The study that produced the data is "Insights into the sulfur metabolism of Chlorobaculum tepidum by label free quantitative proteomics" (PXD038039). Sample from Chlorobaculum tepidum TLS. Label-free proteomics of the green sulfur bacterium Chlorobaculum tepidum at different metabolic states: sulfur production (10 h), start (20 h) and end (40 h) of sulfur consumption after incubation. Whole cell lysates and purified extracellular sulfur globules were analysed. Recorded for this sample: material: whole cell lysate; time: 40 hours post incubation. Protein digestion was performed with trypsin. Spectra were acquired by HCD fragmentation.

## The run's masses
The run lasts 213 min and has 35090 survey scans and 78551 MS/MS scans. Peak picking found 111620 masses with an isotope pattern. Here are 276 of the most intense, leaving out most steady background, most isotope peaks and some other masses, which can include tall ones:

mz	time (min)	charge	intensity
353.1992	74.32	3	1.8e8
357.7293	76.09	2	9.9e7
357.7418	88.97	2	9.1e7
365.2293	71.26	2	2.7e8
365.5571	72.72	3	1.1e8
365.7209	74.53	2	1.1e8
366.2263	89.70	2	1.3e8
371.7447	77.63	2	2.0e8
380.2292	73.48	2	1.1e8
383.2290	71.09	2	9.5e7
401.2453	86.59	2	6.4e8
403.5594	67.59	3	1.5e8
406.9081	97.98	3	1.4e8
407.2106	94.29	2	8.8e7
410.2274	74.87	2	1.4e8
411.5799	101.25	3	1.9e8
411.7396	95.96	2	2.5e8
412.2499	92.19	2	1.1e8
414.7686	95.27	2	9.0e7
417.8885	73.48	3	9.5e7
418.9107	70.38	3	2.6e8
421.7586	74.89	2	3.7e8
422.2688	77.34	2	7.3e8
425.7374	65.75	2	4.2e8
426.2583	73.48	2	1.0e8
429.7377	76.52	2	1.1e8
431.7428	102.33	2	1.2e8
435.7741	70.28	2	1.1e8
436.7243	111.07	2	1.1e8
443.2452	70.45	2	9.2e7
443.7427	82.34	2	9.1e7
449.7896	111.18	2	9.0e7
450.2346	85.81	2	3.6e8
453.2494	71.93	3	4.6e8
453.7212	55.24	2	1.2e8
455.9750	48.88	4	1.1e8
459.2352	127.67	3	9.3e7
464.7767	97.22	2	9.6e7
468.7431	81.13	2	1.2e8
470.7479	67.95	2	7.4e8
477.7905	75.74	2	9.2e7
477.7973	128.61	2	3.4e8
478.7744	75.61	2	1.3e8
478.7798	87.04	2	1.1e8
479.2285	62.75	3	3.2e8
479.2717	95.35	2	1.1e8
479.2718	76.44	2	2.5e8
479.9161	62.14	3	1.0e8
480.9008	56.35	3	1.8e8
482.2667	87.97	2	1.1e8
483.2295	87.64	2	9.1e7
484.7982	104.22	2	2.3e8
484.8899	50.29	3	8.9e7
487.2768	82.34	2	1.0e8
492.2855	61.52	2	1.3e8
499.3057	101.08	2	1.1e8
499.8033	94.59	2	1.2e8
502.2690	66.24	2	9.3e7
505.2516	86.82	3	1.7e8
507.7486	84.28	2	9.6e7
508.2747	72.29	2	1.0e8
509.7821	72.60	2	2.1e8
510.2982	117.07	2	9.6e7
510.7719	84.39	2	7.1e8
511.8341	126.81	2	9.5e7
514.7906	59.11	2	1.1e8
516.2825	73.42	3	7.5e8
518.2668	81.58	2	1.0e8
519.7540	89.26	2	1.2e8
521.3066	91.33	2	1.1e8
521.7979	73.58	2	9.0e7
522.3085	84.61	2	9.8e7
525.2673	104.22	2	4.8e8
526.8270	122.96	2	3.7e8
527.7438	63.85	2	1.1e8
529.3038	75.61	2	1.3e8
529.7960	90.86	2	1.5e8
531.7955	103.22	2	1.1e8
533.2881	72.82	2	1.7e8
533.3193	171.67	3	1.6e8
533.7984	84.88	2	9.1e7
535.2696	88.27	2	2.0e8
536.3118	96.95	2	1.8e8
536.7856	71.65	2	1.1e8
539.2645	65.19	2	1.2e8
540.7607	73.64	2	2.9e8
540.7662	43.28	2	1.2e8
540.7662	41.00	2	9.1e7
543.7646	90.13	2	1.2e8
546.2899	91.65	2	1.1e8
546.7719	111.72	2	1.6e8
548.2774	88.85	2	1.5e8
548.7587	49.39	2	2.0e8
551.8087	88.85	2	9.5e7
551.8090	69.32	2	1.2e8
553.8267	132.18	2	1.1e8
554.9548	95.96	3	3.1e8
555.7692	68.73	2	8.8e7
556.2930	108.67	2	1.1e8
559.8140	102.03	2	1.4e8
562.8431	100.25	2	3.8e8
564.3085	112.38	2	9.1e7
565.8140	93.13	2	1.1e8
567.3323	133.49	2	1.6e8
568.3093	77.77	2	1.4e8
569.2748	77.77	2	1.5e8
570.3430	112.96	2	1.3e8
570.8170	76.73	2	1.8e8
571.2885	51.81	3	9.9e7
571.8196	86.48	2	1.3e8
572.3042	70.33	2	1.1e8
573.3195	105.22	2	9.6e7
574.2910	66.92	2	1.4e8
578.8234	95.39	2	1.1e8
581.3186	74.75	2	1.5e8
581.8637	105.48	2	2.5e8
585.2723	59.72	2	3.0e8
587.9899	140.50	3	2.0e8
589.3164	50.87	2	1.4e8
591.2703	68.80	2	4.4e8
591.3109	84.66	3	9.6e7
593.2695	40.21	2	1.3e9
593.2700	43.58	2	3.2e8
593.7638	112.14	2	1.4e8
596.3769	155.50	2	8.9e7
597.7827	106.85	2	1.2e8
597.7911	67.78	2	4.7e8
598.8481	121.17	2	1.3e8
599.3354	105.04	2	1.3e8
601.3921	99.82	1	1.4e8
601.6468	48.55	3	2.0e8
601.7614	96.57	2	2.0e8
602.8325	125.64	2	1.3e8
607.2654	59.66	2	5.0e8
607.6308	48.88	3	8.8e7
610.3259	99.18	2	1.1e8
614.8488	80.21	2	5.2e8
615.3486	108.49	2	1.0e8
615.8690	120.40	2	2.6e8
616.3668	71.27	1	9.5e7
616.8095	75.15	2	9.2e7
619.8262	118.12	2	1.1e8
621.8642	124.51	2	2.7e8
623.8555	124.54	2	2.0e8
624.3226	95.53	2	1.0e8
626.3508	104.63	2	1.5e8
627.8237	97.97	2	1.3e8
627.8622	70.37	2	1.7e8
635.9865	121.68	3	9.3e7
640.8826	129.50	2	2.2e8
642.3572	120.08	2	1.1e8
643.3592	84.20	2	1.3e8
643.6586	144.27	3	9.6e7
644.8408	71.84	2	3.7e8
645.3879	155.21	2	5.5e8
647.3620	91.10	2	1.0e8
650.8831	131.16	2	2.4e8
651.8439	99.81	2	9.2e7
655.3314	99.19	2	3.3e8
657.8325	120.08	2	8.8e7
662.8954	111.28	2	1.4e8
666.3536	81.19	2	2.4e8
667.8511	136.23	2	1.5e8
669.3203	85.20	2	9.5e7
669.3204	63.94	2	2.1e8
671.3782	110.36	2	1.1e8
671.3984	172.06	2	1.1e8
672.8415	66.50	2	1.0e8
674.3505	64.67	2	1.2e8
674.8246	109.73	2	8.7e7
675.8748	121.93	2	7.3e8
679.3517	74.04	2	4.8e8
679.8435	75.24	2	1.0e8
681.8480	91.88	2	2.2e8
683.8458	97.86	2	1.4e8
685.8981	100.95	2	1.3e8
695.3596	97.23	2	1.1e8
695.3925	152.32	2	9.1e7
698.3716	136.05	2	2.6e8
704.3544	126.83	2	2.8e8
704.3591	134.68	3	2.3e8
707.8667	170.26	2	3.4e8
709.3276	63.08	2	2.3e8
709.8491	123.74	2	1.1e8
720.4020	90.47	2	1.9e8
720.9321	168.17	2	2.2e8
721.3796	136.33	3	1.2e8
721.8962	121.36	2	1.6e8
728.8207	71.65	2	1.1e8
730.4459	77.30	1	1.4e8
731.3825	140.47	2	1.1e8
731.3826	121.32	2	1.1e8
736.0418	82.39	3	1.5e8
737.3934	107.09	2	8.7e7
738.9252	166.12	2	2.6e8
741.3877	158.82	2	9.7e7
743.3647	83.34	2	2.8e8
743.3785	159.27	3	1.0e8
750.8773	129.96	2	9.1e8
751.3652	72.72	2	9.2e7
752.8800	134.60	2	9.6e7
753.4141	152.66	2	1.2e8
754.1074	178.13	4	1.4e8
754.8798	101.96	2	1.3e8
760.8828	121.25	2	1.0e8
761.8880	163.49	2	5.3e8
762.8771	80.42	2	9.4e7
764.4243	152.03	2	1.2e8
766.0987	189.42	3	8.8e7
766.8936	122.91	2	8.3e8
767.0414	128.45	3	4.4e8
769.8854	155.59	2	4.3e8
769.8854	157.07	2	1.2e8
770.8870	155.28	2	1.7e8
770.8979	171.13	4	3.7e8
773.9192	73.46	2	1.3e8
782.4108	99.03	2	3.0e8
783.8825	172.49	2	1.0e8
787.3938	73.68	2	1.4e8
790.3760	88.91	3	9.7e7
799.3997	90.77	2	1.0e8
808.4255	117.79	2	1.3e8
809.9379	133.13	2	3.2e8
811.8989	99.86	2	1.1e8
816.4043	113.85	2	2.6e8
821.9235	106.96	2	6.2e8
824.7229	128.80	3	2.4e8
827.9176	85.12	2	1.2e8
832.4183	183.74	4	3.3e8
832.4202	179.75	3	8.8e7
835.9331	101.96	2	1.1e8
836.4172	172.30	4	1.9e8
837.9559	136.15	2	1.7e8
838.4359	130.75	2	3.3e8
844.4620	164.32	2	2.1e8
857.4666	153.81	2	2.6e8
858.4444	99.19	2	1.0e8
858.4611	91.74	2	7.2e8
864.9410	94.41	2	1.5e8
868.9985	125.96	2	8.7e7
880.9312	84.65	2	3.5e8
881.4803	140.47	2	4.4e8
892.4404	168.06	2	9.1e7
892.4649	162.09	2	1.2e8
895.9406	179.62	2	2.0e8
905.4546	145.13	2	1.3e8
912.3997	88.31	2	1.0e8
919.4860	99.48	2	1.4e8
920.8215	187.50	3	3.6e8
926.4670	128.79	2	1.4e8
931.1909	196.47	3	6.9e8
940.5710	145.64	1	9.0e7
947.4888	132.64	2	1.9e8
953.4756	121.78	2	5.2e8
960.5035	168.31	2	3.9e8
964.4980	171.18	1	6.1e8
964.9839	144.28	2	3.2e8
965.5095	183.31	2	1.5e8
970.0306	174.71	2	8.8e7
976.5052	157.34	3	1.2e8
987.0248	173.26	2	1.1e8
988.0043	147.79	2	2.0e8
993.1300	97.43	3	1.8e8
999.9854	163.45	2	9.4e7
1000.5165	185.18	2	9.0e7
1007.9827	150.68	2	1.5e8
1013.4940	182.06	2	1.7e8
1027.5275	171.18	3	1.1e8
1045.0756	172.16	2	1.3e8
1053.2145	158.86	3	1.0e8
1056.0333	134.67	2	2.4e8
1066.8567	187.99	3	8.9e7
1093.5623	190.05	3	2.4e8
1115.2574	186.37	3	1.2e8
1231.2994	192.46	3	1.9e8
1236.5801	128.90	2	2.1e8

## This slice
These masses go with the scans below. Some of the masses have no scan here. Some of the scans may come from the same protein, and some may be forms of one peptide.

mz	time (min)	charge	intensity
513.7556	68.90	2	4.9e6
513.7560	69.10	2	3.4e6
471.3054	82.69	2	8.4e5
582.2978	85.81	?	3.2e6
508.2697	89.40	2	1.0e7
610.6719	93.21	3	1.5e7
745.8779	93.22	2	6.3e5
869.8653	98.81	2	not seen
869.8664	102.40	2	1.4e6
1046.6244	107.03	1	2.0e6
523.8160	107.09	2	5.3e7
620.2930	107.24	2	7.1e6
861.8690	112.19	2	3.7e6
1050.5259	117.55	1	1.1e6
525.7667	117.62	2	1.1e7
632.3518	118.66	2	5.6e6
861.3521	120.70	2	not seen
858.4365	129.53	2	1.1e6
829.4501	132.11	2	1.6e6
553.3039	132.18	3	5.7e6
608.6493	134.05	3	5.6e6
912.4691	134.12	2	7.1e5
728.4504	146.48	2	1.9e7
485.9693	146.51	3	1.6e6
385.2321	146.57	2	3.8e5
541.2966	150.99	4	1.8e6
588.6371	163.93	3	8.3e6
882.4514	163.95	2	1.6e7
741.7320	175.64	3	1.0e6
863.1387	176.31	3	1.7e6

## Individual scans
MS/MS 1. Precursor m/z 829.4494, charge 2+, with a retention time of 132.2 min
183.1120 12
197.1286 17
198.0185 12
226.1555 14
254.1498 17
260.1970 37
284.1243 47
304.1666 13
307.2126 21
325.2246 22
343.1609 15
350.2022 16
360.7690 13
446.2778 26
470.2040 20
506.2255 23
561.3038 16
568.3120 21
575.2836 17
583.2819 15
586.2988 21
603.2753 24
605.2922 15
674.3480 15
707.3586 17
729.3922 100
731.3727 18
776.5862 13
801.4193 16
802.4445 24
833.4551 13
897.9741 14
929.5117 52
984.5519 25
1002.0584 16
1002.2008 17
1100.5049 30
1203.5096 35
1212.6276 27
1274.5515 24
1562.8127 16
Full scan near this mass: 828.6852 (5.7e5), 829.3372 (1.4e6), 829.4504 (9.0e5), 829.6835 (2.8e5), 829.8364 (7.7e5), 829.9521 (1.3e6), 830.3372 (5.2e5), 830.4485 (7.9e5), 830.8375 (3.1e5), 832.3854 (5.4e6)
Labelled peaks: 260.1970: y2 +LK; 446.2778: y3 +W; 561.3038: y4 +D; 729.3922: y6 +PA; 226.1555: b2 +KP; 325.2246: b3 +V; 568.3120: b6 +GGE; 731.3727: b7 +Y; 929.5117: b9 +VV; 1212.6276: b12 +PAD; 307.2126: b3-H2O; 254.1498: internal PVG; 284.1243: internal PAD; 343.1609: internal VGGE; 470.2040: internal PADW; 603.2753: internal PVGGEY
Peptide: KPVGGEYVVPADWLK (high, 99%)
Source protein: ABC transporter, periplasmic substrate-binding protein (CT0670, Q8KEL8)

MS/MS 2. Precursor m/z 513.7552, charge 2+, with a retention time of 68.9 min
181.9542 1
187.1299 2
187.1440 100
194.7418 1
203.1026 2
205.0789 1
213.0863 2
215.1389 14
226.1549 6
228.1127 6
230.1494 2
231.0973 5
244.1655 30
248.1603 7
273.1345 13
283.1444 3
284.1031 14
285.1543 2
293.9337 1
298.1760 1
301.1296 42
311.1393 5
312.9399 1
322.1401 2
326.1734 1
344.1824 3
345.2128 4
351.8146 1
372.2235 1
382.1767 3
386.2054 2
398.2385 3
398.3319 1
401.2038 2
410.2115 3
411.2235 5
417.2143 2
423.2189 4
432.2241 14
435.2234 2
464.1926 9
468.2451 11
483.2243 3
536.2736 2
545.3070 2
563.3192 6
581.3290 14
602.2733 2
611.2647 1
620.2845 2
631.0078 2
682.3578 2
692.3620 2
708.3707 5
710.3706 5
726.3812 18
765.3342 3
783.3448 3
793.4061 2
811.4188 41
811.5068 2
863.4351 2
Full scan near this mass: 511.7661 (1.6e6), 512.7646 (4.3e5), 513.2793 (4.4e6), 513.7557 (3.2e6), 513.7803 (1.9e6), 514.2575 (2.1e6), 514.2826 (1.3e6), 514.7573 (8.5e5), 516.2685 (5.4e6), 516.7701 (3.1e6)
Labelled peaks: 244.1655: y2 +PK; 345.2128: y3 +T; 563.3192: y5 +FA; 726.3812: y6 +Y; 863.4351: y7 +H; 432.2241: y7++; 301.1296: b2 +YH; 464.1926: b3 +Y; 611.2647: b4 +F; 783.3448: b6 +AT; 226.1549: y2-H2O; 398.2385: y4-H2O; 545.3070: y5-H2O; 708.3707: y6-H2O; 423.2189: y7-H2O++; 765.3342: b6-H2O; 273.1345: a2; 382.1767: internal YFA; 417.2143: internal FATP; 483.2243: internal YFAT
Peptide: YHYFATPK (high, 99%)
Source protein: ABC transporter, periplasmic substrate-binding protein (CT0670, Q8KEL8)
Probable co-eluting peptide: TITEIGYTK/2 at m/z 513.28, with 215.1389: b2; 248.1603: y2; 411.2235: y3; 468.2451: y4; 581.3290: y5; 710.3706: y6; 811.4188: y7

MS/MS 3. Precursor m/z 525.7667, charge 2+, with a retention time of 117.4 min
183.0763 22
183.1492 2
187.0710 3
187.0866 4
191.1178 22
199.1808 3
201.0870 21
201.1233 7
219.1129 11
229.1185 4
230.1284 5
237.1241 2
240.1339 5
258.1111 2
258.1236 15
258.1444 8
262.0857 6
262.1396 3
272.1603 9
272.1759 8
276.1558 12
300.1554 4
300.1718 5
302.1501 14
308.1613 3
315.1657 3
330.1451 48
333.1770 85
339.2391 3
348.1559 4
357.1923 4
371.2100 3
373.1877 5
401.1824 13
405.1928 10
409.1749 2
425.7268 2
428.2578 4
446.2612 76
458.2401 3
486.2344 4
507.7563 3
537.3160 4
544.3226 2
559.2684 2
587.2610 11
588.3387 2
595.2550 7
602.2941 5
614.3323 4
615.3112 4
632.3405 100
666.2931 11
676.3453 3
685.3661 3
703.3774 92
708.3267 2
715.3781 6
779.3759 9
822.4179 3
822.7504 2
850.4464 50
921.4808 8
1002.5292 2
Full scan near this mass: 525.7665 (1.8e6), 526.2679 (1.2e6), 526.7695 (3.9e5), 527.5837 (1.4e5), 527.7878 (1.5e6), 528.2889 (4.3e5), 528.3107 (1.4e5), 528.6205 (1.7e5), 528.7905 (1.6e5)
Labelled peaks: 276.1558: y2 +EK; 333.1770: y3 +G; 446.2612: y4 +L; 632.3405: y5 +W; 703.3774: y6 +A; 850.4464: y7 +F; 425.7268: y7++; 921.4808: y8 +A; 201.0870: b2 +EA; 348.1559: b3 +F; 258.1444: y2-H2O; 315.1657: y3-H2O; 614.3323: y5-H2O; 615.3112: y5-NH3; 308.1613: y5-NH3++; 685.3661: y6-H2O; 183.0763: b2-H2O; 330.1451: b3-H2O; 401.1824: b4-H2O; 587.2610: b5-H2O; 187.0710: internal GE; 191.1178: internal AF-CO; 219.1129: internal AF; 230.1284: internal AW-CO; 258.1236: internal AW; 272.1759: internal WL-CO; 300.1554: internal LGE; 300.1718: internal WL; 357.1923: internal WLG; 371.2100: internal AWL; 405.1928: internal FAW; 486.2344: internal WLGE
Peptide: EAFAWLGEK (high, 99%)
Source protein: ABC transporter, periplasmic substrate-binding protein (CT0670, Q8KEL8)
Probable co-eluting peptide: TGLLAWM(+15.99)DK/2 at m/z 525.77, with 262.1396: y2; 272.1603: b3; 409.1749: y3; 595.2550: y4; 666.2931: y5; 779.3759: y6

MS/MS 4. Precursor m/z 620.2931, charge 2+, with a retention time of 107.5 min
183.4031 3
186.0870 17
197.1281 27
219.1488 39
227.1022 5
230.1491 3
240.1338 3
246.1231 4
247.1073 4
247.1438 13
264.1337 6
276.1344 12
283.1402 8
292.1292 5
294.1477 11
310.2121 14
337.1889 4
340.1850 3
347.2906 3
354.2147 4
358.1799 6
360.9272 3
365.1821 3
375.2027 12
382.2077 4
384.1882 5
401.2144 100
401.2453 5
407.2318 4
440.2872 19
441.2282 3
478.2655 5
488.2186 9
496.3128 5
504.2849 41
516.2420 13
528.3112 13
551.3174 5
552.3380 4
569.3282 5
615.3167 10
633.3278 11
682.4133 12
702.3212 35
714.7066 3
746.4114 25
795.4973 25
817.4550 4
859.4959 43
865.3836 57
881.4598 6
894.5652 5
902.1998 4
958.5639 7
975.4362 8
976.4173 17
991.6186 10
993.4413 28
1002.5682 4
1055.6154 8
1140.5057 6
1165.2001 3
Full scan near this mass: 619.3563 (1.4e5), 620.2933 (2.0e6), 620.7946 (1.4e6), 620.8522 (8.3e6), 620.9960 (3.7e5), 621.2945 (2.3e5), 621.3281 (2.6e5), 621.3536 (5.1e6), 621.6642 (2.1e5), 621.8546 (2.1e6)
Labelled peaks: 401.2144: y3 +PER; 516.2420: y4 +D; 702.3212: y5 +W; 865.3836: y6 +Y; 993.4413: y7 +Q; 1140.5057: y8 +F; 247.1438: b2 +VF; 375.2027: b3 +Q; 384.1882: y3-NH3; 975.4362: y7-H2O; 976.4173: y7-NH3; 488.2186: y7-H2O++; 358.1799: b3-NH3; 219.1488: a2; 227.1022: internal PE; 264.1337: internal QY-CO; 276.1344: internal FQ; 292.1292: internal QY
Peptide: VFQYWDPER (high, 99%)
Source protein: ABC transporter, periplasmic substrate-binding protein (CT0670, Q8KEL8)
Probable co-eluting peptide: ANPVLLEPIM(+15.99)K/2 at m/z 620.85, with 186.0870: b2; 283.1402: b3; 294.1477: y2; 382.2077: b4; 407.2318: y3; 504.2849: y4; 633.3278: y5; 746.4114: y6; 859.4959: y7; 958.5639: y8; 1055.6154: y9

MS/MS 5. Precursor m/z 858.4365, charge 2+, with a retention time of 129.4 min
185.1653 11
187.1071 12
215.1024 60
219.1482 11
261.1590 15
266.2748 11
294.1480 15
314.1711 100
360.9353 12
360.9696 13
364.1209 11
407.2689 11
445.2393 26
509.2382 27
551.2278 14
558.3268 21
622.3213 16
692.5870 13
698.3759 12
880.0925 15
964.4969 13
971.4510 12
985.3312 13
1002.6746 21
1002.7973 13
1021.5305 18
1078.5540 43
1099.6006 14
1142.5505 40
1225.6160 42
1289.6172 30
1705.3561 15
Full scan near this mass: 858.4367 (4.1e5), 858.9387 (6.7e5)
Labelled peaks: 294.1480: y2 +M(+15.99)K; 509.2382: y4 +SQ; 622.3213: y5 +L; 1142.5505: y11; 1289.6172: y12 +F; 215.1024: b2 +VD; 314.1711: b3 +V; 445.2393: y4-CH4SO; 558.3268: y5-CH4SO; 1021.5305: y10-CH4SO; 1078.5540: y11-CH4SO; 1225.6160: y12-CH4SO; 187.1071: a2; 261.1590: internal IF
Peptide: VDVIFGGSGYVLSQM(+15.99)K (fairly high, 90%)
Source protein: ABC transporter, periplasmic substrate-binding protein (CT0670, Q8KEL8)

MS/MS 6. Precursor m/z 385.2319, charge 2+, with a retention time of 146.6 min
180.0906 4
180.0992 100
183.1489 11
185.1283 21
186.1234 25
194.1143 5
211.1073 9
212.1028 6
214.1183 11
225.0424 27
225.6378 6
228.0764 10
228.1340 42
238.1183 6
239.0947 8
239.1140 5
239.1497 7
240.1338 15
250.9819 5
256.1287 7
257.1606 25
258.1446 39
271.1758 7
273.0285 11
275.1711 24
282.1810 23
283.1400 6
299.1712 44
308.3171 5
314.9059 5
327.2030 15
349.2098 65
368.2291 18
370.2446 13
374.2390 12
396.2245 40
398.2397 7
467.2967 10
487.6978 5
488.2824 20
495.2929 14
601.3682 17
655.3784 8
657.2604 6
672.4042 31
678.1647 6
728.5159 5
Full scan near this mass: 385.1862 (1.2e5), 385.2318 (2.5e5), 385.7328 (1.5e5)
Labelled peaks: 275.1711: y2 +QK; 374.2390: y3 +V; 488.2824: y4 +N; 601.3682: y5 +I; 672.4042: y6 +A; 282.1810: b3 +PAI; 396.2245: b4 +N; 495.2929: b5 +V; 257.1606: y2-H2O; 258.1446: y2-NH3; 655.3784: y6-NH3; 368.2291: a4; 467.2967: a5; 299.1712: internal AIN; 327.2030: internal INV; 398.2397: internal AINV
Peptide: PAINVQK (high, 99%)
Source protein: ABC transporter, periplasmic substrate-binding protein (CT0670, Q8KEL8)

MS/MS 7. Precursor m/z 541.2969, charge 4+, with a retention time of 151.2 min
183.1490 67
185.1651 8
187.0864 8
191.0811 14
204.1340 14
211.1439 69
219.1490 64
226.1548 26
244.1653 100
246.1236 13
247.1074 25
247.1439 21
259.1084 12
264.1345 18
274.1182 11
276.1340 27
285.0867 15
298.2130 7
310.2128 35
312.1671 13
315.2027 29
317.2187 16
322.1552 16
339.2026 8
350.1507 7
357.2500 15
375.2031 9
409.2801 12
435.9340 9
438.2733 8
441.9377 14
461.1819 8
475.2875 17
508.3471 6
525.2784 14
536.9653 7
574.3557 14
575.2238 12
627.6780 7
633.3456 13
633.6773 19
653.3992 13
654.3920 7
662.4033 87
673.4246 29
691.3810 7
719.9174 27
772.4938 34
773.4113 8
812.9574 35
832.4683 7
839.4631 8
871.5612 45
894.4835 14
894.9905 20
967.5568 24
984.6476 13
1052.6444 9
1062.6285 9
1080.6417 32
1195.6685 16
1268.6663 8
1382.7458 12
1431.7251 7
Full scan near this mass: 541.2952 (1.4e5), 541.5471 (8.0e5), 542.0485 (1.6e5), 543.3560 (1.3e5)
Labelled peaks: 244.1653: y2 +PK; 357.2500: y3 +L; 662.4033: y11++; 441.9377: y11+++; 719.9174: y12++ +D; 812.9574: y13++ +W; 894.4835: y14++ +Y; 247.1439: b2 +VF; 375.2031: b3 +Q; 226.1548: y2-H2O; 653.3992: y11-H2O++; 219.1490: a2; 894.9905: y14++ 13C
Peptide: VFQYWDPERIETIKLPK (fairly high, 90%)
Source protein: ABC transporter, periplasmic substrate-binding protein (CT0670, Q8KEL8)

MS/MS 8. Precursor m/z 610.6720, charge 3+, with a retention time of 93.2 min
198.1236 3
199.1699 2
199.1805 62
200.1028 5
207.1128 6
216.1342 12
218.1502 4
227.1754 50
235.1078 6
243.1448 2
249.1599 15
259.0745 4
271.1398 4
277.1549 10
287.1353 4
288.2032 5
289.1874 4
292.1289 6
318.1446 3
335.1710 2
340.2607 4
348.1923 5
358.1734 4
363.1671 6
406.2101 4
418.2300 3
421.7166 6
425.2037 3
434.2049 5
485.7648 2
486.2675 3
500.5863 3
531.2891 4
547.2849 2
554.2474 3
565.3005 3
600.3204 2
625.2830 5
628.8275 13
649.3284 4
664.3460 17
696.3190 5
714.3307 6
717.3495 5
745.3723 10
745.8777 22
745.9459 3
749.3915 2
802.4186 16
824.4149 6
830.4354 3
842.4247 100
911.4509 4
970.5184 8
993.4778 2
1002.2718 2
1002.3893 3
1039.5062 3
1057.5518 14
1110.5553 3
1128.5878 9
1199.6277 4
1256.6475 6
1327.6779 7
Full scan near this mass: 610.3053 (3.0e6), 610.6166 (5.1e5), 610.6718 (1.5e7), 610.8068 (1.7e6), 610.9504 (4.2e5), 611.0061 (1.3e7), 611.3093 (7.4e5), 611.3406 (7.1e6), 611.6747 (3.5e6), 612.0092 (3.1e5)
Labelled peaks: 218.1502: y2 +AK; 289.1874: y3 +A; 418.2300: y4 +E; 745.3723: y7 +PTE; 842.4247: y8 +P; 421.7166: y8++; 970.5184: y9 +K; 485.7648: y9++; 1057.5518: y10 +S; 1128.5878: y11 +A; 1199.6277: y12 +A; 600.3204: y12++; 1256.6475: y13 +G; 628.8275: y13++; 1327.6779: y14 +A; 664.3460: y14++; 745.8777: y15++ +Y; 802.4186: y16++ +I; 227.1754: b2 +LL; 340.2607: b3 +I; 824.4149: y8-H2O; 199.1805: a2; 198.1236: internal SK-H2O; 200.1028: internal AGA; 207.1128: internal YA-CO; 216.1342: internal SK; 235.1078: internal YA; 249.1599: internal IY-CO; 271.1398: internal AGAA; 277.1549: internal IY; 287.1353: internal GAAS; 292.1289: internal YAG; 348.1923: internal IYA; 363.1671: internal YAGA; 425.2037: internal PPTE; 554.2474: internal PPTEE; 625.2830: internal PPTEEA; 486.2675: y9++ 13C
Peptide: LLIYAGAASKPPTEEAAK (high, 99%)
Source protein: ABC transporter, periplasmic substrate-binding protein (CT0670, Q8KEL8)

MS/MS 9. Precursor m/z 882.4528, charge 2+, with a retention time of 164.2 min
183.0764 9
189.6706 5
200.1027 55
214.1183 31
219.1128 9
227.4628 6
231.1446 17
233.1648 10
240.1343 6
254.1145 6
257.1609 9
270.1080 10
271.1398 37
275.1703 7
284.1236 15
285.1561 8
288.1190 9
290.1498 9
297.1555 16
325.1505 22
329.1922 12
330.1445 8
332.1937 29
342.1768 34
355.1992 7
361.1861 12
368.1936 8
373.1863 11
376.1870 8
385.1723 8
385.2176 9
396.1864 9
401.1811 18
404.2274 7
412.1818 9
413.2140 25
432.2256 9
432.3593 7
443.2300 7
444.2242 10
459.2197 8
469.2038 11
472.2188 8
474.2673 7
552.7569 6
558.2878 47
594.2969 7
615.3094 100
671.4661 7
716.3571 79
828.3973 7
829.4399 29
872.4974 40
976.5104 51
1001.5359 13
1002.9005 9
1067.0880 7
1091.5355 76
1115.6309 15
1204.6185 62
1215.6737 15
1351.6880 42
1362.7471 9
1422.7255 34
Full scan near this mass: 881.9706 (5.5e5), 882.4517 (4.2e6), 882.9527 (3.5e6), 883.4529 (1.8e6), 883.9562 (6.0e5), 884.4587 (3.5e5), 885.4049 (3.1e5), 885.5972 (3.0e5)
Labelled peaks: 275.1703: y2 +QK; 332.1937: y3 +G; 558.2878: y5 +PE; 615.3094: y6 +G; 716.3571: y7 +T; 829.4399: y8 +L; 976.5104: y9 +F; 1091.5355: y10 +D; 1204.6185: y11 +I; 1351.6880: y12 +F; 1422.7255: y13 +A; 214.1183: b3 +AAA; 342.1768: b4 +Q; 413.2140: b5 +A; 257.1609: y2-H2O; 594.2969: y11-NH3++; 325.1505: b4-NH3; 396.1864: b5-NH3; 385.2176: a5; 200.1027: internal AQ; 219.1128: internal AF; 271.1398: internal AAQ; 284.1236: internal GPE; 376.1870: internal FID; 385.1723: internal TGPE; 412.1818: internal PEGQ
Peptide: AAAQAFIDFLTGPEGQK (high, 99%)
Source protein: ABC transporter, periplasmic substrate-binding protein (CT0670, Q8KEL8)

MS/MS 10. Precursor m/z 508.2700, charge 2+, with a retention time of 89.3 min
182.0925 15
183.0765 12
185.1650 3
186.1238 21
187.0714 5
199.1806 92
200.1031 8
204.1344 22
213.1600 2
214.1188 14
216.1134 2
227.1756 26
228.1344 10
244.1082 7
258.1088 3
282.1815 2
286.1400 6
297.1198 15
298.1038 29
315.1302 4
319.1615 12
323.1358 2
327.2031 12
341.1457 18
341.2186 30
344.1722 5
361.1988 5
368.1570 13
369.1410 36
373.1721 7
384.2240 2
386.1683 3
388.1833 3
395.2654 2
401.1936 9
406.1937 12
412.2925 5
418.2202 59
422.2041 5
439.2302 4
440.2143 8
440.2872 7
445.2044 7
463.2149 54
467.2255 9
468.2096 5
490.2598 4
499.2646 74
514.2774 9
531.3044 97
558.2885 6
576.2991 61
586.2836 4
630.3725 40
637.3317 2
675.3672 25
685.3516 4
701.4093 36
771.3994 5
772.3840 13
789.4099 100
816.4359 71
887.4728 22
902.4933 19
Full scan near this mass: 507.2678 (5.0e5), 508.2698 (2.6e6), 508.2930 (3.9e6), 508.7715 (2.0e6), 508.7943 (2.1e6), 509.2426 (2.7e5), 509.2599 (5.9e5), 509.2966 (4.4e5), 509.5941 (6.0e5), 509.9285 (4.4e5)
Labelled peaks: 361.1988: y2 +WR; 418.2202: y3 +G; 531.3044: y4 +I; 630.3725: y5 +V; 701.4093: y6 +A; 816.4359: y7 +D; 887.4728: y8 +A; 200.1031: b2 +QA; 315.1302: b3 +D; 386.1683: b4 +A; 344.1722: y2-NH3; 401.1936: y3-NH3; 514.2774: y4-NH3; 182.0925: b2-H2O; 183.0765: b2-NH3; 297.1198: b3-H2O; 298.1038: b3-NH3; 368.1570: b4-H2O; 369.1410: b4-NH3; 467.2255: b5-H2O; 468.2096: b5-NH3; 637.3317: b7-H2O; 499.2646: parent-H2O++; 185.1650: internal VI-CO; 187.0714: internal AD; 213.1600: internal VI; 216.1134: internal GW-CO; 244.1082: internal GW; 258.1088: internal ADA; 286.1400: internal DAV; 341.2186: internal AVIG
Peptide: QADAVIGWR (high, 99%)
Source protein: ABC transporter, periplasmic substrate-binding protein (CT0670, Q8KEL8)

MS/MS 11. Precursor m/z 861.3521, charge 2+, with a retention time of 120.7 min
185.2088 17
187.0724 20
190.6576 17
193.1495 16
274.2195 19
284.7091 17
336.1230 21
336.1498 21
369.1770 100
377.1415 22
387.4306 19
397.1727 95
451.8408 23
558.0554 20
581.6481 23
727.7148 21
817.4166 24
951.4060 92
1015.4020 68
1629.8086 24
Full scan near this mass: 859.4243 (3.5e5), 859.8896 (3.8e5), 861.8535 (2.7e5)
Labelled peaks: 1015.4020: y9; 397.1727: b4; 951.4060: y9-CH4SO; 369.1770: a4
Peptide: (-17.03)-QGDLYFPGSSDYM(+15.99)DK (low, 60%)
Source protein: ABC transporter, periplasmic substrate-binding protein (CT0670, Q8KEL8), if the peptide is right

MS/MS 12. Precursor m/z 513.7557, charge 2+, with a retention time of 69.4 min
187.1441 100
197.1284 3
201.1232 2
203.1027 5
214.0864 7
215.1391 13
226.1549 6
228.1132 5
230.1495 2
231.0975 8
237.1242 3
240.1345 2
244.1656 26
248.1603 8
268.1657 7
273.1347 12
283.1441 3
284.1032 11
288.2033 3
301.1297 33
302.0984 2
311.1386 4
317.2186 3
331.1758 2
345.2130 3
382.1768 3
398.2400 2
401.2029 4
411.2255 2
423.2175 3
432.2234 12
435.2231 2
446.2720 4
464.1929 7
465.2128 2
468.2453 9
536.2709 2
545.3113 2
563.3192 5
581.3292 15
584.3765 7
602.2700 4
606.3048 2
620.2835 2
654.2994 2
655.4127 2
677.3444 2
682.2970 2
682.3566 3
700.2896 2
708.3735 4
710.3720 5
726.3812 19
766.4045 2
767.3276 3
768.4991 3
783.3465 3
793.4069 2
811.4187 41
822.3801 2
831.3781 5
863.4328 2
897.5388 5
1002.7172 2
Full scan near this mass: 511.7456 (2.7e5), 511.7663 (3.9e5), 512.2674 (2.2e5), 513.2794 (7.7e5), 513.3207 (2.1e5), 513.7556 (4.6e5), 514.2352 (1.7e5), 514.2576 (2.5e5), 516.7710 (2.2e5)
Same precursor as scan 2. Shared peaks include that scan's b3, b6, y2, y3, y5, y6, y7 and y7++.
Labelled peaks: 244.1656: y2 +PK; 345.2130: y3 +T; 563.3192: y5 +FA; 726.3812: y6 +Y; 863.4328: y7 +H; 432.2234: y7++; 301.1297: b2 +YH; 464.1929: b3 +Y; 682.2970: b5 +FA; 783.3465: b6 +T; 226.1549: y2-H2O; 398.2400: y4-H2O; 545.3113: y5-H2O; 708.3735: y6-H2O; 423.2175: y7-H2O++; 273.1347: a2; 654.2994: a5; 382.1768: internal YFA
Peptide: YHYFATPK (high, 99%)
Source protein: ABC transporter, periplasmic substrate-binding protein (CT0670, Q8KEL8)
Probable co-eluting peptide: TITEIGYTK/2 at m/z 513.28, with 215.1391: b2; 248.1603: y2; 411.2255: y3; 468.2453: y4; 581.3292: y5; 710.3720: y6; 811.4187: y7

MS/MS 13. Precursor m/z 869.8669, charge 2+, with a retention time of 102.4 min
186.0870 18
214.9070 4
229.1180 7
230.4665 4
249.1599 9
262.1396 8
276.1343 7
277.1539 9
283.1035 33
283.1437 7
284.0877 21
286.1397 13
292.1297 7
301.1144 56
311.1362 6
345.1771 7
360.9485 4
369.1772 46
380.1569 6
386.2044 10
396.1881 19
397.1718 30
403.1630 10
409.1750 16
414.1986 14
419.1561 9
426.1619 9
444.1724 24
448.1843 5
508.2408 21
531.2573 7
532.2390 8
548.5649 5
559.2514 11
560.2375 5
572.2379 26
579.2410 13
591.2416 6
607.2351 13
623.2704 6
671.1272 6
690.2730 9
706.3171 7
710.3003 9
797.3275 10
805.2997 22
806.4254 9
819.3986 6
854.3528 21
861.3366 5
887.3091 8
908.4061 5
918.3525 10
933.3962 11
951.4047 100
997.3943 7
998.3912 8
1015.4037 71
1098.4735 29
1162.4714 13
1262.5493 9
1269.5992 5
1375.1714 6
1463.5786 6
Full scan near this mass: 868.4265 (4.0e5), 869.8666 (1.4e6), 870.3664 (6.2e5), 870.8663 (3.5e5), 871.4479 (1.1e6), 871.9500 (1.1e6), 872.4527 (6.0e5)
Labelled peaks: 262.1396: y2 +DK; 409.1750: y3 +M(+15.99); 572.2379: y4 +Y; 861.3366: y7 +SSD; 918.3525: y8 +G; 1015.4037: y9 +P; 1162.4714: y10 +F; 186.0870: b2 +QG; 301.1144: b3 +D; 414.1986: b4 +L; 345.1771: y3-CH4SO; 508.2408: y4-CH4SO; 623.2704: y5-CH4SO; 710.3003: y6-CH4SO; 854.3528: y8-CH4SO; 951.4047: y9-CH4SO; 997.3943: y9-H2O; 1098.4735: y10-CH4SO; 797.3275: y14-NH3++; 283.1035: b3-H2O; 284.0877: b3-NH3; 396.1881: b4-H2O; 397.1718: b4-NH3; 559.2514: b5-H2O; 560.2375: b5-NH3; 706.3171: b6-H2O; 386.2044: a4; 229.1180: internal DL; 249.1599: internal LY-CO; 277.1539: internal LY; 283.1437: internal YF-CO; 286.1397: internal GDL; 311.1362: internal YF; 444.1724: internal PGSSD; 607.2351: internal PGSSDY; 998.3912: y9-H2O 13C
Peptide: QGDLYFPGSSDYM(+15.99)DK (high, 99%)
Source protein: ABC transporter, periplasmic substrate-binding protein (CT0670, Q8KEL8)

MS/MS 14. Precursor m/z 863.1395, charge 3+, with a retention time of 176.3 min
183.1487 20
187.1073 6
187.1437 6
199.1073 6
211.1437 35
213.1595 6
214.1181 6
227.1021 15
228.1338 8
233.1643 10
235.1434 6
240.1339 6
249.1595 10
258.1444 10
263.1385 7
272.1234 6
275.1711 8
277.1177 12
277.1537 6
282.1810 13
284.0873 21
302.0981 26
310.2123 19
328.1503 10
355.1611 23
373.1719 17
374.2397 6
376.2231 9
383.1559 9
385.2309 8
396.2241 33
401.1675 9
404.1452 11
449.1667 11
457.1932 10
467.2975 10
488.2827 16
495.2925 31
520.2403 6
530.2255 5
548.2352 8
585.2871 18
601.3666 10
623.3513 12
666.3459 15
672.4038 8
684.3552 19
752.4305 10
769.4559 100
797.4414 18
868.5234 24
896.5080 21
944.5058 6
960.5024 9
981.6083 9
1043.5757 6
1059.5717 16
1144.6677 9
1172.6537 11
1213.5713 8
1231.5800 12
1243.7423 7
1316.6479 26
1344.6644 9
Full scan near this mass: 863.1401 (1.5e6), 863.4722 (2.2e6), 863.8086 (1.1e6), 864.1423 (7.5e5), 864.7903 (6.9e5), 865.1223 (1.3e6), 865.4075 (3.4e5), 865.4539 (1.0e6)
Compared with scan 6, this peptide measures about 1817.95 Da heavier. The peaks in common include that scan's y2, y3, y4, y5 and y6.
Labelled peaks: 275.1711: y2 +QK; 374.2397: y3 +V; 488.2827: y4 +N; 601.3666: y5 +I; 672.4038: y6 +A; 769.4559: y7 +P; 385.2309: y7++; 868.5234: y8 +V; 981.6083: y9 +L; 1144.6677: y10 +Y; 1243.7423: y11 +V; 302.0981: b3 +EGD; 401.1675: b4 +V; 548.2352: b5 +F; 1231.5800: b11; 1344.6644: b12 +I; 258.1444: y2-NH3; 752.4305: y7-NH3; 284.0873: b3-H2O; 383.1559: b4-H2O; 530.2255: b5-H2O; 1213.5713: b11-H2O; 373.1719: a4; 520.2403: a5; 272.1234: internal GDV; 282.1810: internal PAI; 310.2123: internal LVP; 328.1503: internal PET; 376.2231: internal IVY; 396.2241: internal PAIN; 457.1932: internal PETE; 495.2925: internal PAINV; 585.2871: internal PETEK; 623.3513: internal PAINVQ; 684.3552: internal PETEKV
Peptide: EGDVFPETEKVIVYLVPAINVQK (high, 99%)
Source protein: ABC transporter, periplasmic substrate-binding protein (CT0670, Q8KEL8)

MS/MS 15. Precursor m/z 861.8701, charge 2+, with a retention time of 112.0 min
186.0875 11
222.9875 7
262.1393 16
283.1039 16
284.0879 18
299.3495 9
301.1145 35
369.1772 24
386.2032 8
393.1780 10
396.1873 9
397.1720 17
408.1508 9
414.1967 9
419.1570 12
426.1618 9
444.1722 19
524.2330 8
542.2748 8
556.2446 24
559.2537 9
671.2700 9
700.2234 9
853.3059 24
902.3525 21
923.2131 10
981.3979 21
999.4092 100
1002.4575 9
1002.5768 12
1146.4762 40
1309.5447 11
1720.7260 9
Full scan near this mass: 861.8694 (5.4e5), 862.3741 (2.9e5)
Against scan 13, this peptide measures about 15.99 Da lighter. The peaks in common include scan 13's b2, b3, b4 and y2. Shifted by that mass: scan 13's y3 to 393.1780, y4 to 556.2446, y8 to 902.3525, y9 to 999.4092, y10 to 1146.4762.
Labelled peaks: 262.1393: y2 +DK; 393.1780: y3 +M; 556.2446: y4 +Y; 671.2700: y5 +D; 902.3525: y8 +GSS; 999.4092: y9 +P; 1146.4762: y10 +F; 1309.5447: y11 +Y; 186.0875: b2 +QG; 301.1145: b3 +D; 414.1967: b4 +L; 981.3979: y9-H2O; 283.1039: b3-H2O; 284.0879: b3-NH3; 396.1873: b4-H2O; 397.1720: b4-NH3; 559.2537: b5-H2O; 386.2032: a4; 444.1722: internal PGSSD
Peptide: QGDLYFPGSSDYMDK (high, 99%)
Source protein: ABC transporter, periplasmic substrate-binding protein (CT0670, Q8KEL8)

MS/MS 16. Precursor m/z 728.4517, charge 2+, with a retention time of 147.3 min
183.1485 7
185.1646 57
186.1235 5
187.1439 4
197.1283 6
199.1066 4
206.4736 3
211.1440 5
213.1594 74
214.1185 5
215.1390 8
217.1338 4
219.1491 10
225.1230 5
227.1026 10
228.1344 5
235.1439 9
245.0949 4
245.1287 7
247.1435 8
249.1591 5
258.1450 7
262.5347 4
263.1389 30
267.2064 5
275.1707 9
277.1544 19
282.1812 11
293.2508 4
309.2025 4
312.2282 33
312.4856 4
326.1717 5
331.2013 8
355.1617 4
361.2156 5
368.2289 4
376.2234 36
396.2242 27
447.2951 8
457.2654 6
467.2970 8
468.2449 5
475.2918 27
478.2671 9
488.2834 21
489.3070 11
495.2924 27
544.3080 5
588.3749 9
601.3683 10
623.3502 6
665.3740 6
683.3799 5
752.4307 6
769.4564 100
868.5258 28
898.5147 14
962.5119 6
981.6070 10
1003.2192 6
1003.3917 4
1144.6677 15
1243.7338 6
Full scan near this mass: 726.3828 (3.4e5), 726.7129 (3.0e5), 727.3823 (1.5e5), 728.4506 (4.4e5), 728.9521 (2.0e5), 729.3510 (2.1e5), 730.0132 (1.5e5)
Compared with scan 6, the neutral mass is about 686.44 Da heavier. Recurring here: scan 6's y2, y4 and y5.
Labelled peaks: 275.1707: y2 +QK; 488.2834: y4 +NV; 601.3683: y5 +I; 769.4564: y7 +PA; 868.5258: y8 +V; 981.6070: y9 +L; 1144.6677: y10 +Y; 1243.7338: y11 +V; 213.1594: b2 +VI; 312.2282: b3 +V; 475.2918: b4 +Y; 588.3749: b5 +L; 258.1450: y2-NH3; 752.4307: y7-NH3; 185.1646: a2; 447.2951: a4; 186.1235: internal NV-CO; 197.1283: internal VP; 214.1185: internal NV; 228.1344: internal IN; 235.1439: internal VY-CO; 249.1591: internal YL-CO; 263.1389: internal VY; 277.1544: internal YL; 282.1812: internal PAI; 376.2234: internal IVY; 396.2242: internal PAIN; 489.3070: internal IVYL; 495.2924: internal PAINV; 623.3502: internal PAINVQ
Peptide: VIVYLVPAINVQK (high, 99%)
Source protein: ABC transporter, periplasmic substrate-binding protein (CT0670, Q8KEL8)

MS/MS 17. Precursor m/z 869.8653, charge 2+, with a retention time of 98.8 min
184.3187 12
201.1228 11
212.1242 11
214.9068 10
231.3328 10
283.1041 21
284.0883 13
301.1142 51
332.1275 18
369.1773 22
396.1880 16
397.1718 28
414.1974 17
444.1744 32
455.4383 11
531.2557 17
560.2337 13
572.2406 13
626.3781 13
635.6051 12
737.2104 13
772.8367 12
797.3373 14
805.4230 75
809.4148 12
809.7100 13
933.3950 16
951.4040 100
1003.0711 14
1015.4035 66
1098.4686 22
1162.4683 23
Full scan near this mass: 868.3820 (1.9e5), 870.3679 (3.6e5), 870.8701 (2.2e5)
The same precursor as scan 13, but 4 min earlier. Shared peaks include scan 13's b3, b4, y4, y9 and y10.
Labelled peaks: 572.2406: y4; 1015.4035: y9; 1162.4683: y10 +F; 301.1142: b3 +QGD; 414.1974: b4 +L; 951.4040: y9-CH4SO; 1098.4686: y10-CH4SO; 283.1041: b3-H2O; 284.0883: b3-NH3; 396.1880: b4-H2O; 397.1718: b4-NH3; 560.2337: b5-NH3; 444.1744: internal PGSSD
Peptide: QGDLYFPGSSDYM(+15.99)DK (fairly high, 90%)
Source protein: ABC transporter, periplasmic substrate-binding protein (CT0670, Q8KEL8)

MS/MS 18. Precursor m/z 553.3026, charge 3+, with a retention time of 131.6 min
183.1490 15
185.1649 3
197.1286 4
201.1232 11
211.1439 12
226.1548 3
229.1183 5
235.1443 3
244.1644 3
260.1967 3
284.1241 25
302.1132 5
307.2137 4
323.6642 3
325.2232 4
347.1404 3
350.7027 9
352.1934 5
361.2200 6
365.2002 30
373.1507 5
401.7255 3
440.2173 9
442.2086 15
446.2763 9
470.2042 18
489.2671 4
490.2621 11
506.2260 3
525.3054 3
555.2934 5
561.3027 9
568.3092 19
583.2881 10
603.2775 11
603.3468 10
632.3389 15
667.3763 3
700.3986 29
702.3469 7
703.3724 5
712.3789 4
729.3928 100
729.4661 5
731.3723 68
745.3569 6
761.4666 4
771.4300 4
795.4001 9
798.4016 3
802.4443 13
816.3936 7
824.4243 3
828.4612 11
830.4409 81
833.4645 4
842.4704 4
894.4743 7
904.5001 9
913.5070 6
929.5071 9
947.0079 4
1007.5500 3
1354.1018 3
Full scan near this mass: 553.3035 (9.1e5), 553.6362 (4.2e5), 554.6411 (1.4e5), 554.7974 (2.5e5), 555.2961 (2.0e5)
Same neutral mass as scan 1, at another charge. Recurring here: that scan's b3, b6, b7, b9, y2, y3, y4 and y6.
Labelled peaks: 260.1967: y2 +LK; 446.2763: y3 +W; 561.3027: y4 +D; 632.3389: y5 +A; 729.3928: y6 +P; 365.2002: y6++; 828.4612: y7 +V; 226.1548: b2 +KP; 325.2232: b3 +V; 568.3092: b6 +GGE; 731.3723: b7 +Y; 830.4409: b8 +V; 929.5071: b9 +V; 307.2137: b3-H2O; 703.3724: a7; 802.4443: a8; 197.1286: internal PV; 284.1241: internal PAD; 302.1132: internal DW; 373.1507: internal ADW; 440.2173: internal PVGGE; 470.2042: internal PADW; 583.2881: internal PADWL; 603.2775: internal PVGGEY
Peptide: KPVGGEYVVPADWLK (high, 99%)
Source protein: ABC transporter, periplasmic substrate-binding protein (CT0670, Q8KEL8)
Probable co-eluting peptide: DLAM(+15.99)QVAAAAPIEVSR/3 at m/z 553.29, with 229.1183: b2; 361.2200: y3; 490.2621: y4; 603.3468: y5; 700.3986: y6; 745.3569: b7; 816.3936: b8; 842.4704: y8; 913.5070: y9

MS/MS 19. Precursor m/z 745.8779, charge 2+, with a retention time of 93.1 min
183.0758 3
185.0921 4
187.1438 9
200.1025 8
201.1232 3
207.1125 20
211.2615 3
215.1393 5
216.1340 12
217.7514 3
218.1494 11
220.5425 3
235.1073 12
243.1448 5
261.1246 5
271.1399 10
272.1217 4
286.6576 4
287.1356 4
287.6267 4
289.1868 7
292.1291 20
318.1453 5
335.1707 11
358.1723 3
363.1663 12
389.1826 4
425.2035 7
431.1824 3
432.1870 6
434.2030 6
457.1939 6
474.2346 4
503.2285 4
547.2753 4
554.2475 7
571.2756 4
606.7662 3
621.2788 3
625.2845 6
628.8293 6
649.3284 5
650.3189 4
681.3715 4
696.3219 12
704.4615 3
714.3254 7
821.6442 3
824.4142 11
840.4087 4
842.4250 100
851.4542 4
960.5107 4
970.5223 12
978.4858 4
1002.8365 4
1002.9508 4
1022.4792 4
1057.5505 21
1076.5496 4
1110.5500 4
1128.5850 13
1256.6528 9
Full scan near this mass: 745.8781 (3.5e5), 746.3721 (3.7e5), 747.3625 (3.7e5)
Compared with scan 8, this peptide measures about 339.25 Da lighter. The two peak together, so the shorter may have broken off the longer in the ion source. Shared peaks include scan 8's y2, y3, y8, y9, y10, y11, y13 and y13++.
Labelled peaks: 218.1494: y2 +AK; 289.1868: y3 +A; 547.2753: y5 +EE; 842.4250: y8 +PPT; 970.5223: y9 +K; 1057.5505: y10 +S; 1128.5850: y11 +A; 1256.6528: y13 +GA; 628.8293: y13++; 235.1073: b2 +YA; 292.1291: b3 +G; 363.1663: b4 +A; 434.2030: b5 +A; 649.3284: b7 +SK; 201.1232: y2-NH3; 824.4142: y8-H2O; 503.2285: b6-H2O; 207.1125: a2; 335.1707: a4; 200.1025: internal AGA; 216.1340: internal SK; 271.1399: internal AGAA; 272.1217: internal EAA; 287.1356: internal GAAS; 425.2035: internal PPTE; 457.1939: internal PTEE; 554.2475: internal PPTEE; 625.2845: internal PPTEEA
Peptide: YAGAASKPPTEEAAK (high, 99%)
Source protein: ABC transporter, periplasmic substrate-binding protein (CT0670, Q8KEL8)

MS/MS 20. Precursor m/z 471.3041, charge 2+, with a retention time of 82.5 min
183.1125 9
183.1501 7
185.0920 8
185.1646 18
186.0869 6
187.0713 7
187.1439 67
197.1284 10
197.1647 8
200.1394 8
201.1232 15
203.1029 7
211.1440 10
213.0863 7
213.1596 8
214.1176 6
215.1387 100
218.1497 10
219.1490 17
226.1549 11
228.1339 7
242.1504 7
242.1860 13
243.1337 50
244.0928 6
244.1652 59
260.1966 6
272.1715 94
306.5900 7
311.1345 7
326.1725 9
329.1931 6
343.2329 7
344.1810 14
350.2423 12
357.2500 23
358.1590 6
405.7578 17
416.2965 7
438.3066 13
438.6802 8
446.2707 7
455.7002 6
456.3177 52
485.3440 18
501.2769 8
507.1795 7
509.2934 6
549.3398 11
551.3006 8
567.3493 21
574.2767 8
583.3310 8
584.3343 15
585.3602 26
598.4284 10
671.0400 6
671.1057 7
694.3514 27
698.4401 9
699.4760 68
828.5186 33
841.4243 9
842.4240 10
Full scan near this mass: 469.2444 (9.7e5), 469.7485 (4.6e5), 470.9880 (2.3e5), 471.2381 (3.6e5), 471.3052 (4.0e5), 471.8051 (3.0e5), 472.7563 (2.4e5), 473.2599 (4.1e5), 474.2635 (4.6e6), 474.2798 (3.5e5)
Labelled peaks: 244.1652: y2 +PK; 357.2500: y3 +L; 485.3440: y4 +K; 598.4284: y5 +I; 699.4760: y6 +T; 350.2423: y6++; 828.5186: y7 +E; 243.1337: b2 +IE; 344.1810: b3 +T; 585.3602: b5 +IK; 698.4401: b6 +L; 226.1549: y2-H2O; 405.7578: y7-H2O++; 326.1725: b3-H2O; 567.3493: b5-H2O; 215.1387: a2; 183.1501: internal LP-CO; 211.1440: internal LP; 242.1860: internal IK; 343.2329: internal TIK; 456.3177: internal TIKL
Peptide: IETIKLPK (high, 99%)
Source protein: ABC transporter, periplasmic substrate-binding protein (CT0670, Q8KEL8)

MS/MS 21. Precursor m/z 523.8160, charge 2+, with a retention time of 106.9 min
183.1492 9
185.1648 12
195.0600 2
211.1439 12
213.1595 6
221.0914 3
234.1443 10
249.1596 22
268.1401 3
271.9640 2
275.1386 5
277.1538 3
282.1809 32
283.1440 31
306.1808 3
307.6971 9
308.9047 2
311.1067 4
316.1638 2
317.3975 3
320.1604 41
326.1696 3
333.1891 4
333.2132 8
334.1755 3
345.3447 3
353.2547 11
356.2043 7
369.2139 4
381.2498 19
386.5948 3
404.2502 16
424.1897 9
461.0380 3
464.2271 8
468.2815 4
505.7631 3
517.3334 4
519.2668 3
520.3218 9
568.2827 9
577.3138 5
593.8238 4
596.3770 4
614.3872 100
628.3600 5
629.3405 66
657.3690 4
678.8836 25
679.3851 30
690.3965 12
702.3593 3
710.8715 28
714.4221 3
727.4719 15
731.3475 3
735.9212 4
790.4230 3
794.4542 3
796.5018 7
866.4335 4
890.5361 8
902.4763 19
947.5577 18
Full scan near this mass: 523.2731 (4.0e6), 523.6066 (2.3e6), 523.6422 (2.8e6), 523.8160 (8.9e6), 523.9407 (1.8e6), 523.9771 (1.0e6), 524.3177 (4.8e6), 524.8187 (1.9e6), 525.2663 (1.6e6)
Labelled peaks: 234.1443: y2 +SK; 333.2132: y3 +V; 404.2502: y4 +A; 517.3334: y5 +I; 614.3872: y6 +P; 307.6971: y6++; 727.4719: y7 +I; 890.5361: y8 +Y; 947.5577: y9 +G; 320.1604: b3 +VGY; 714.4221: b7; 596.3770: y6-H2O; 282.1809: internal PIA; 334.1755: internal GYI; 381.2498: internal PIAV; 468.2815: internal PIAVS
Peptide: VGYIPIAVSK (high, 99%)
Source protein: ABC transporter, periplasmic substrate-binding protein (CT0670, Q8KEL8)
Probable co-eluting peptide: FYAQRPDLIMTGR/3 at m/z 523.27, with 333.1891: y3; 464.2271: y4; 577.3138: y5; 690.3965: y6; 902.4763: y8

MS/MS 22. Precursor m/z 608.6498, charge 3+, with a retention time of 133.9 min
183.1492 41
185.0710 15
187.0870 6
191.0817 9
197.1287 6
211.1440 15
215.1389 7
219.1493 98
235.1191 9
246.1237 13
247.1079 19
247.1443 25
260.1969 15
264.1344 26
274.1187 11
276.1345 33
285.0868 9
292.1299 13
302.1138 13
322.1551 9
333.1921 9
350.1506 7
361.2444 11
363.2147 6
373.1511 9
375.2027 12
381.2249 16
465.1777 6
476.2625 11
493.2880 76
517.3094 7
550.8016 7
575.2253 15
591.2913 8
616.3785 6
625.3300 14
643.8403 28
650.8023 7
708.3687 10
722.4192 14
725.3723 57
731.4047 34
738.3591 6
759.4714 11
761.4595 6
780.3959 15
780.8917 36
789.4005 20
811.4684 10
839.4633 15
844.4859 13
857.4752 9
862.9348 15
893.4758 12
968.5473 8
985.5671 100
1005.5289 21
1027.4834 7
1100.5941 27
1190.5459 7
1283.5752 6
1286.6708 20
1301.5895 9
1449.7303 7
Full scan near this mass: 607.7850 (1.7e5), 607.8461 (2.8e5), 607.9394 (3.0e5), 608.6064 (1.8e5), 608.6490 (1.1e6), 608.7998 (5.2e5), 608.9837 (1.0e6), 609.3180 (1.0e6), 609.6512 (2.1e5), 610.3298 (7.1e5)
Compared with scan 7, the neutral mass is about 338.23 Da lighter. Shared peaks include that scan's b2 and b3. Moved by the same mass, divided by the ion's charge: scan 7's y11++ to 493.2880 (y8++ here), y12++ to 550.8016 (y9++ here), y13++ to 643.8403 (y10++ here), y14++ to 725.3723 (y11++ here).
Labelled peaks: 260.1969: y2 +IK; 361.2444: y3 +T; 759.4714: y6 +RIE; 985.5671: y8 +PE; 493.2880: y8++; 1100.5941: y9 +D; 550.8016: y9++; 1286.6708: y10 +W; 643.8403: y10++; 1449.7303: y11 +Y; 725.3723: y11++; 789.4005: y12++ +Q; 862.9348: y13++ +F; 247.1443: b2 +VF; 375.2027: b3 +Q; 968.5473: y8-NH3; 780.3959: y12-H2O++; 780.8917: y12-NH3++; 219.1493: a2; 197.1287: internal TI-H2O; 215.1389: internal TI; 264.1344: internal QY-CO; 274.1187: internal WD-CO; 276.1345: internal FQ; 292.1299: internal QY; 302.1138: internal WD; 322.1551: internal YW-CO; 350.1506: internal YW; 465.1777: internal YWD; 625.3300: internal PERIE
Peptide: VFQYWDPERIETIK (high, 99%)
Source protein: ABC transporter, periplasmic substrate-binding protein (CT0670, Q8KEL8)

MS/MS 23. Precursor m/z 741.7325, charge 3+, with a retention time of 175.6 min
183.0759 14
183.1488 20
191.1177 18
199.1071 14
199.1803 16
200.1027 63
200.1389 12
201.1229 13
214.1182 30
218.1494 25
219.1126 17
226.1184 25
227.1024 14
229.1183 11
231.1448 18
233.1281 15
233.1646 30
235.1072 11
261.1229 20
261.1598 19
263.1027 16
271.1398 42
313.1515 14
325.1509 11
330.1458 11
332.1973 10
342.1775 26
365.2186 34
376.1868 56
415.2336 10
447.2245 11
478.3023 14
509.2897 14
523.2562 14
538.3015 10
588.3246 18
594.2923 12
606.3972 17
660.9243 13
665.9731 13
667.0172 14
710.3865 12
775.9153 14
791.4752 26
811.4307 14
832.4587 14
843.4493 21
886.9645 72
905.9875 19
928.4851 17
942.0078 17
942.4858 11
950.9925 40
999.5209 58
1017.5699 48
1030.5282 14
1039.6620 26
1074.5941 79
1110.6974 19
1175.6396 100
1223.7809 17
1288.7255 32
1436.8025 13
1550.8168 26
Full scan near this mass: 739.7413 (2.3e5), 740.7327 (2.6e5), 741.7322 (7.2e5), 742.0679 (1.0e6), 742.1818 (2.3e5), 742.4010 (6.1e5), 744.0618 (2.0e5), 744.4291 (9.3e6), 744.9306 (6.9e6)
Compared with scan 9, this peptide measures about 459.28 Da heavier. Shared peaks include that scan's b3 and b4. Moved by the same mass: that scan's y3 to 791.4752 (y7 here), y5 to 1017.5699 (y9 here), y6 to 1074.5941 (y10 here), y7 to 1175.6396 (y11 here), y8 to 1288.7255 (y12 here).
Labelled peaks: 218.1494: y2 +AK; 365.2186: y3 +F; 478.3023: y4 +I; 606.3972: y5 +K; 791.4752: y7 +GQ; 1017.5699: y9 +PE; 509.2897: y9++; 1074.5941: y10 +G; 1175.6396: y11 +T; 588.3246: y11++; 1288.7255: y12 +L; 1550.8168: y14 +DF; 775.9153: y14++; 832.4587: y15++ +I; 905.9875: y16++ +F; 214.1182: b3 +AAA; 342.1775: b4 +Q; 200.1389: y2-H2O; 201.1229: y2-NH3; 231.1448: y4-NH3++; 325.1509: b4-NH3; 1030.5282: b10-H2O; 271.1398: internal AAQ; 332.1973: internal AFI; 376.1868: internal FID; 447.2245: internal AFID; 523.2562: internal FIDF
Peptide: AAAQAFIDFLTGPEGQKIFAK (high, 99%)
Source protein: ABC transporter, periplasmic substrate-binding protein (CT0670, Q8KEL8)

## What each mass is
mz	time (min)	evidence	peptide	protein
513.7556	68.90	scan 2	YHYFATPK	ABC transporter, periplasmic substrate-binding protein (Q8KEL8)
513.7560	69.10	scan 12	YHYFATPK	ABC transporter, periplasmic substrate-binding protein (Q8KEL8)
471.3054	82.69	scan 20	IETIKLPK	ABC transporter, periplasmic substrate-binding protein (Q8KEL8)
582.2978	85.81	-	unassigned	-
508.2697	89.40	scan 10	QADAVIGWR	ABC transporter, periplasmic substrate-binding protein (Q8KEL8)
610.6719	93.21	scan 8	LLIYAGAASKPPTEEAAK	ABC transporter, periplasmic substrate-binding protein (Q8KEL8)
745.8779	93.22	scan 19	YAGAASKPPTEEAAK	ABC transporter, periplasmic substrate-binding protein (Q8KEL8)
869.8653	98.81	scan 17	QGDLYFPGSSDYM(+15.99)DK	ABC transporter, periplasmic substrate-binding protein (Q8KEL8)
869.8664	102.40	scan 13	QGDLYFPGSSDYM(+15.99)DK	ABC transporter, periplasmic substrate-binding protein (Q8KEL8)
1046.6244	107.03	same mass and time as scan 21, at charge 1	VGYIPIAVSK	ABC transporter, periplasmic substrate-binding protein (Q8KEL8)
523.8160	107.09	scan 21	VGYIPIAVSK	ABC transporter, periplasmic substrate-binding protein (Q8KEL8)
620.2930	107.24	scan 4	VFQYWDPER	ABC transporter, periplasmic substrate-binding protein (Q8KEL8)
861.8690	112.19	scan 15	QGDLYFPGSSDYMDK	ABC transporter, periplasmic substrate-binding protein (Q8KEL8)
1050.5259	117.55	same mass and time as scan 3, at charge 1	EAFAWLGEK	ABC transporter, periplasmic substrate-binding protein (Q8KEL8)
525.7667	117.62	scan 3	EAFAWLGEK	ABC transporter, periplasmic substrate-binding protein (Q8KEL8)
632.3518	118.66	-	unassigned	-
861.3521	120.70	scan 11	(-17.03)-QGDLYFPGSSDYM(+15.99)DK (uncertain)	ABC transporter, periplasmic substrate-binding protein (Q8KEL8), if the peptide is right
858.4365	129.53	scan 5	VDVIFGGSGYVLSQM(+15.99)K	ABC transporter, periplasmic substrate-binding protein (Q8KEL8)
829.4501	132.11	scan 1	KPVGGEYVVPADWLK	ABC transporter, periplasmic substrate-binding protein (Q8KEL8)
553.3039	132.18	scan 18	KPVGGEYVVPADWLK	ABC transporter, periplasmic substrate-binding protein (Q8KEL8)
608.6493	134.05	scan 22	VFQYWDPERIETIK	ABC transporter, periplasmic substrate-binding protein (Q8KEL8)
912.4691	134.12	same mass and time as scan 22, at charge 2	VFQYWDPERIETIK	ABC transporter, periplasmic substrate-binding protein (Q8KEL8)
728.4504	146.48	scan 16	VIVYLVPAINVQK	ABC transporter, periplasmic substrate-binding protein (Q8KEL8)
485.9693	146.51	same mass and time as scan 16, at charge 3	VIVYLVPAINVQK	ABC transporter, periplasmic substrate-binding protein (Q8KEL8)
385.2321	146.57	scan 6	PAINVQK	ABC transporter, periplasmic substrate-binding protein (Q8KEL8)
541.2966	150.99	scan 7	VFQYWDPERIETIKLPK	ABC transporter, periplasmic substrate-binding protein (Q8KEL8)
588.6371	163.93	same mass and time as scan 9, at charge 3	AAAQAFIDFLTGPEGQK	ABC transporter, periplasmic substrate-binding protein (Q8KEL8)
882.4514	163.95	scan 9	AAAQAFIDFLTGPEGQK	ABC transporter, periplasmic substrate-binding protein (Q8KEL8)
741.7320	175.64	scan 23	AAAQAFIDFLTGPEGQKIFAK	ABC transporter, periplasmic substrate-binding protein (Q8KEL8)
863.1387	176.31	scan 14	EGDVFPETEKVIVYLVPAINVQK	ABC transporter, periplasmic substrate-binding protein (Q8KEL8)

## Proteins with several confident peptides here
- Scans 1, 2, 3, 4, 5, 6, 7, 8, 9, 10, 12, 13, 14, 15, 16, 17, 18, 19, 20, 21, 22 and 23: 18 peptides of ABC transporter, periplasmic substrate-binding protein (CT0670, Q8KEL8). These scans cover residues 29-46, 56-71, 75-89, 93-115, 186-211, 217-226 and 232-284 of its 285 residues. Scan 11 may belong here too.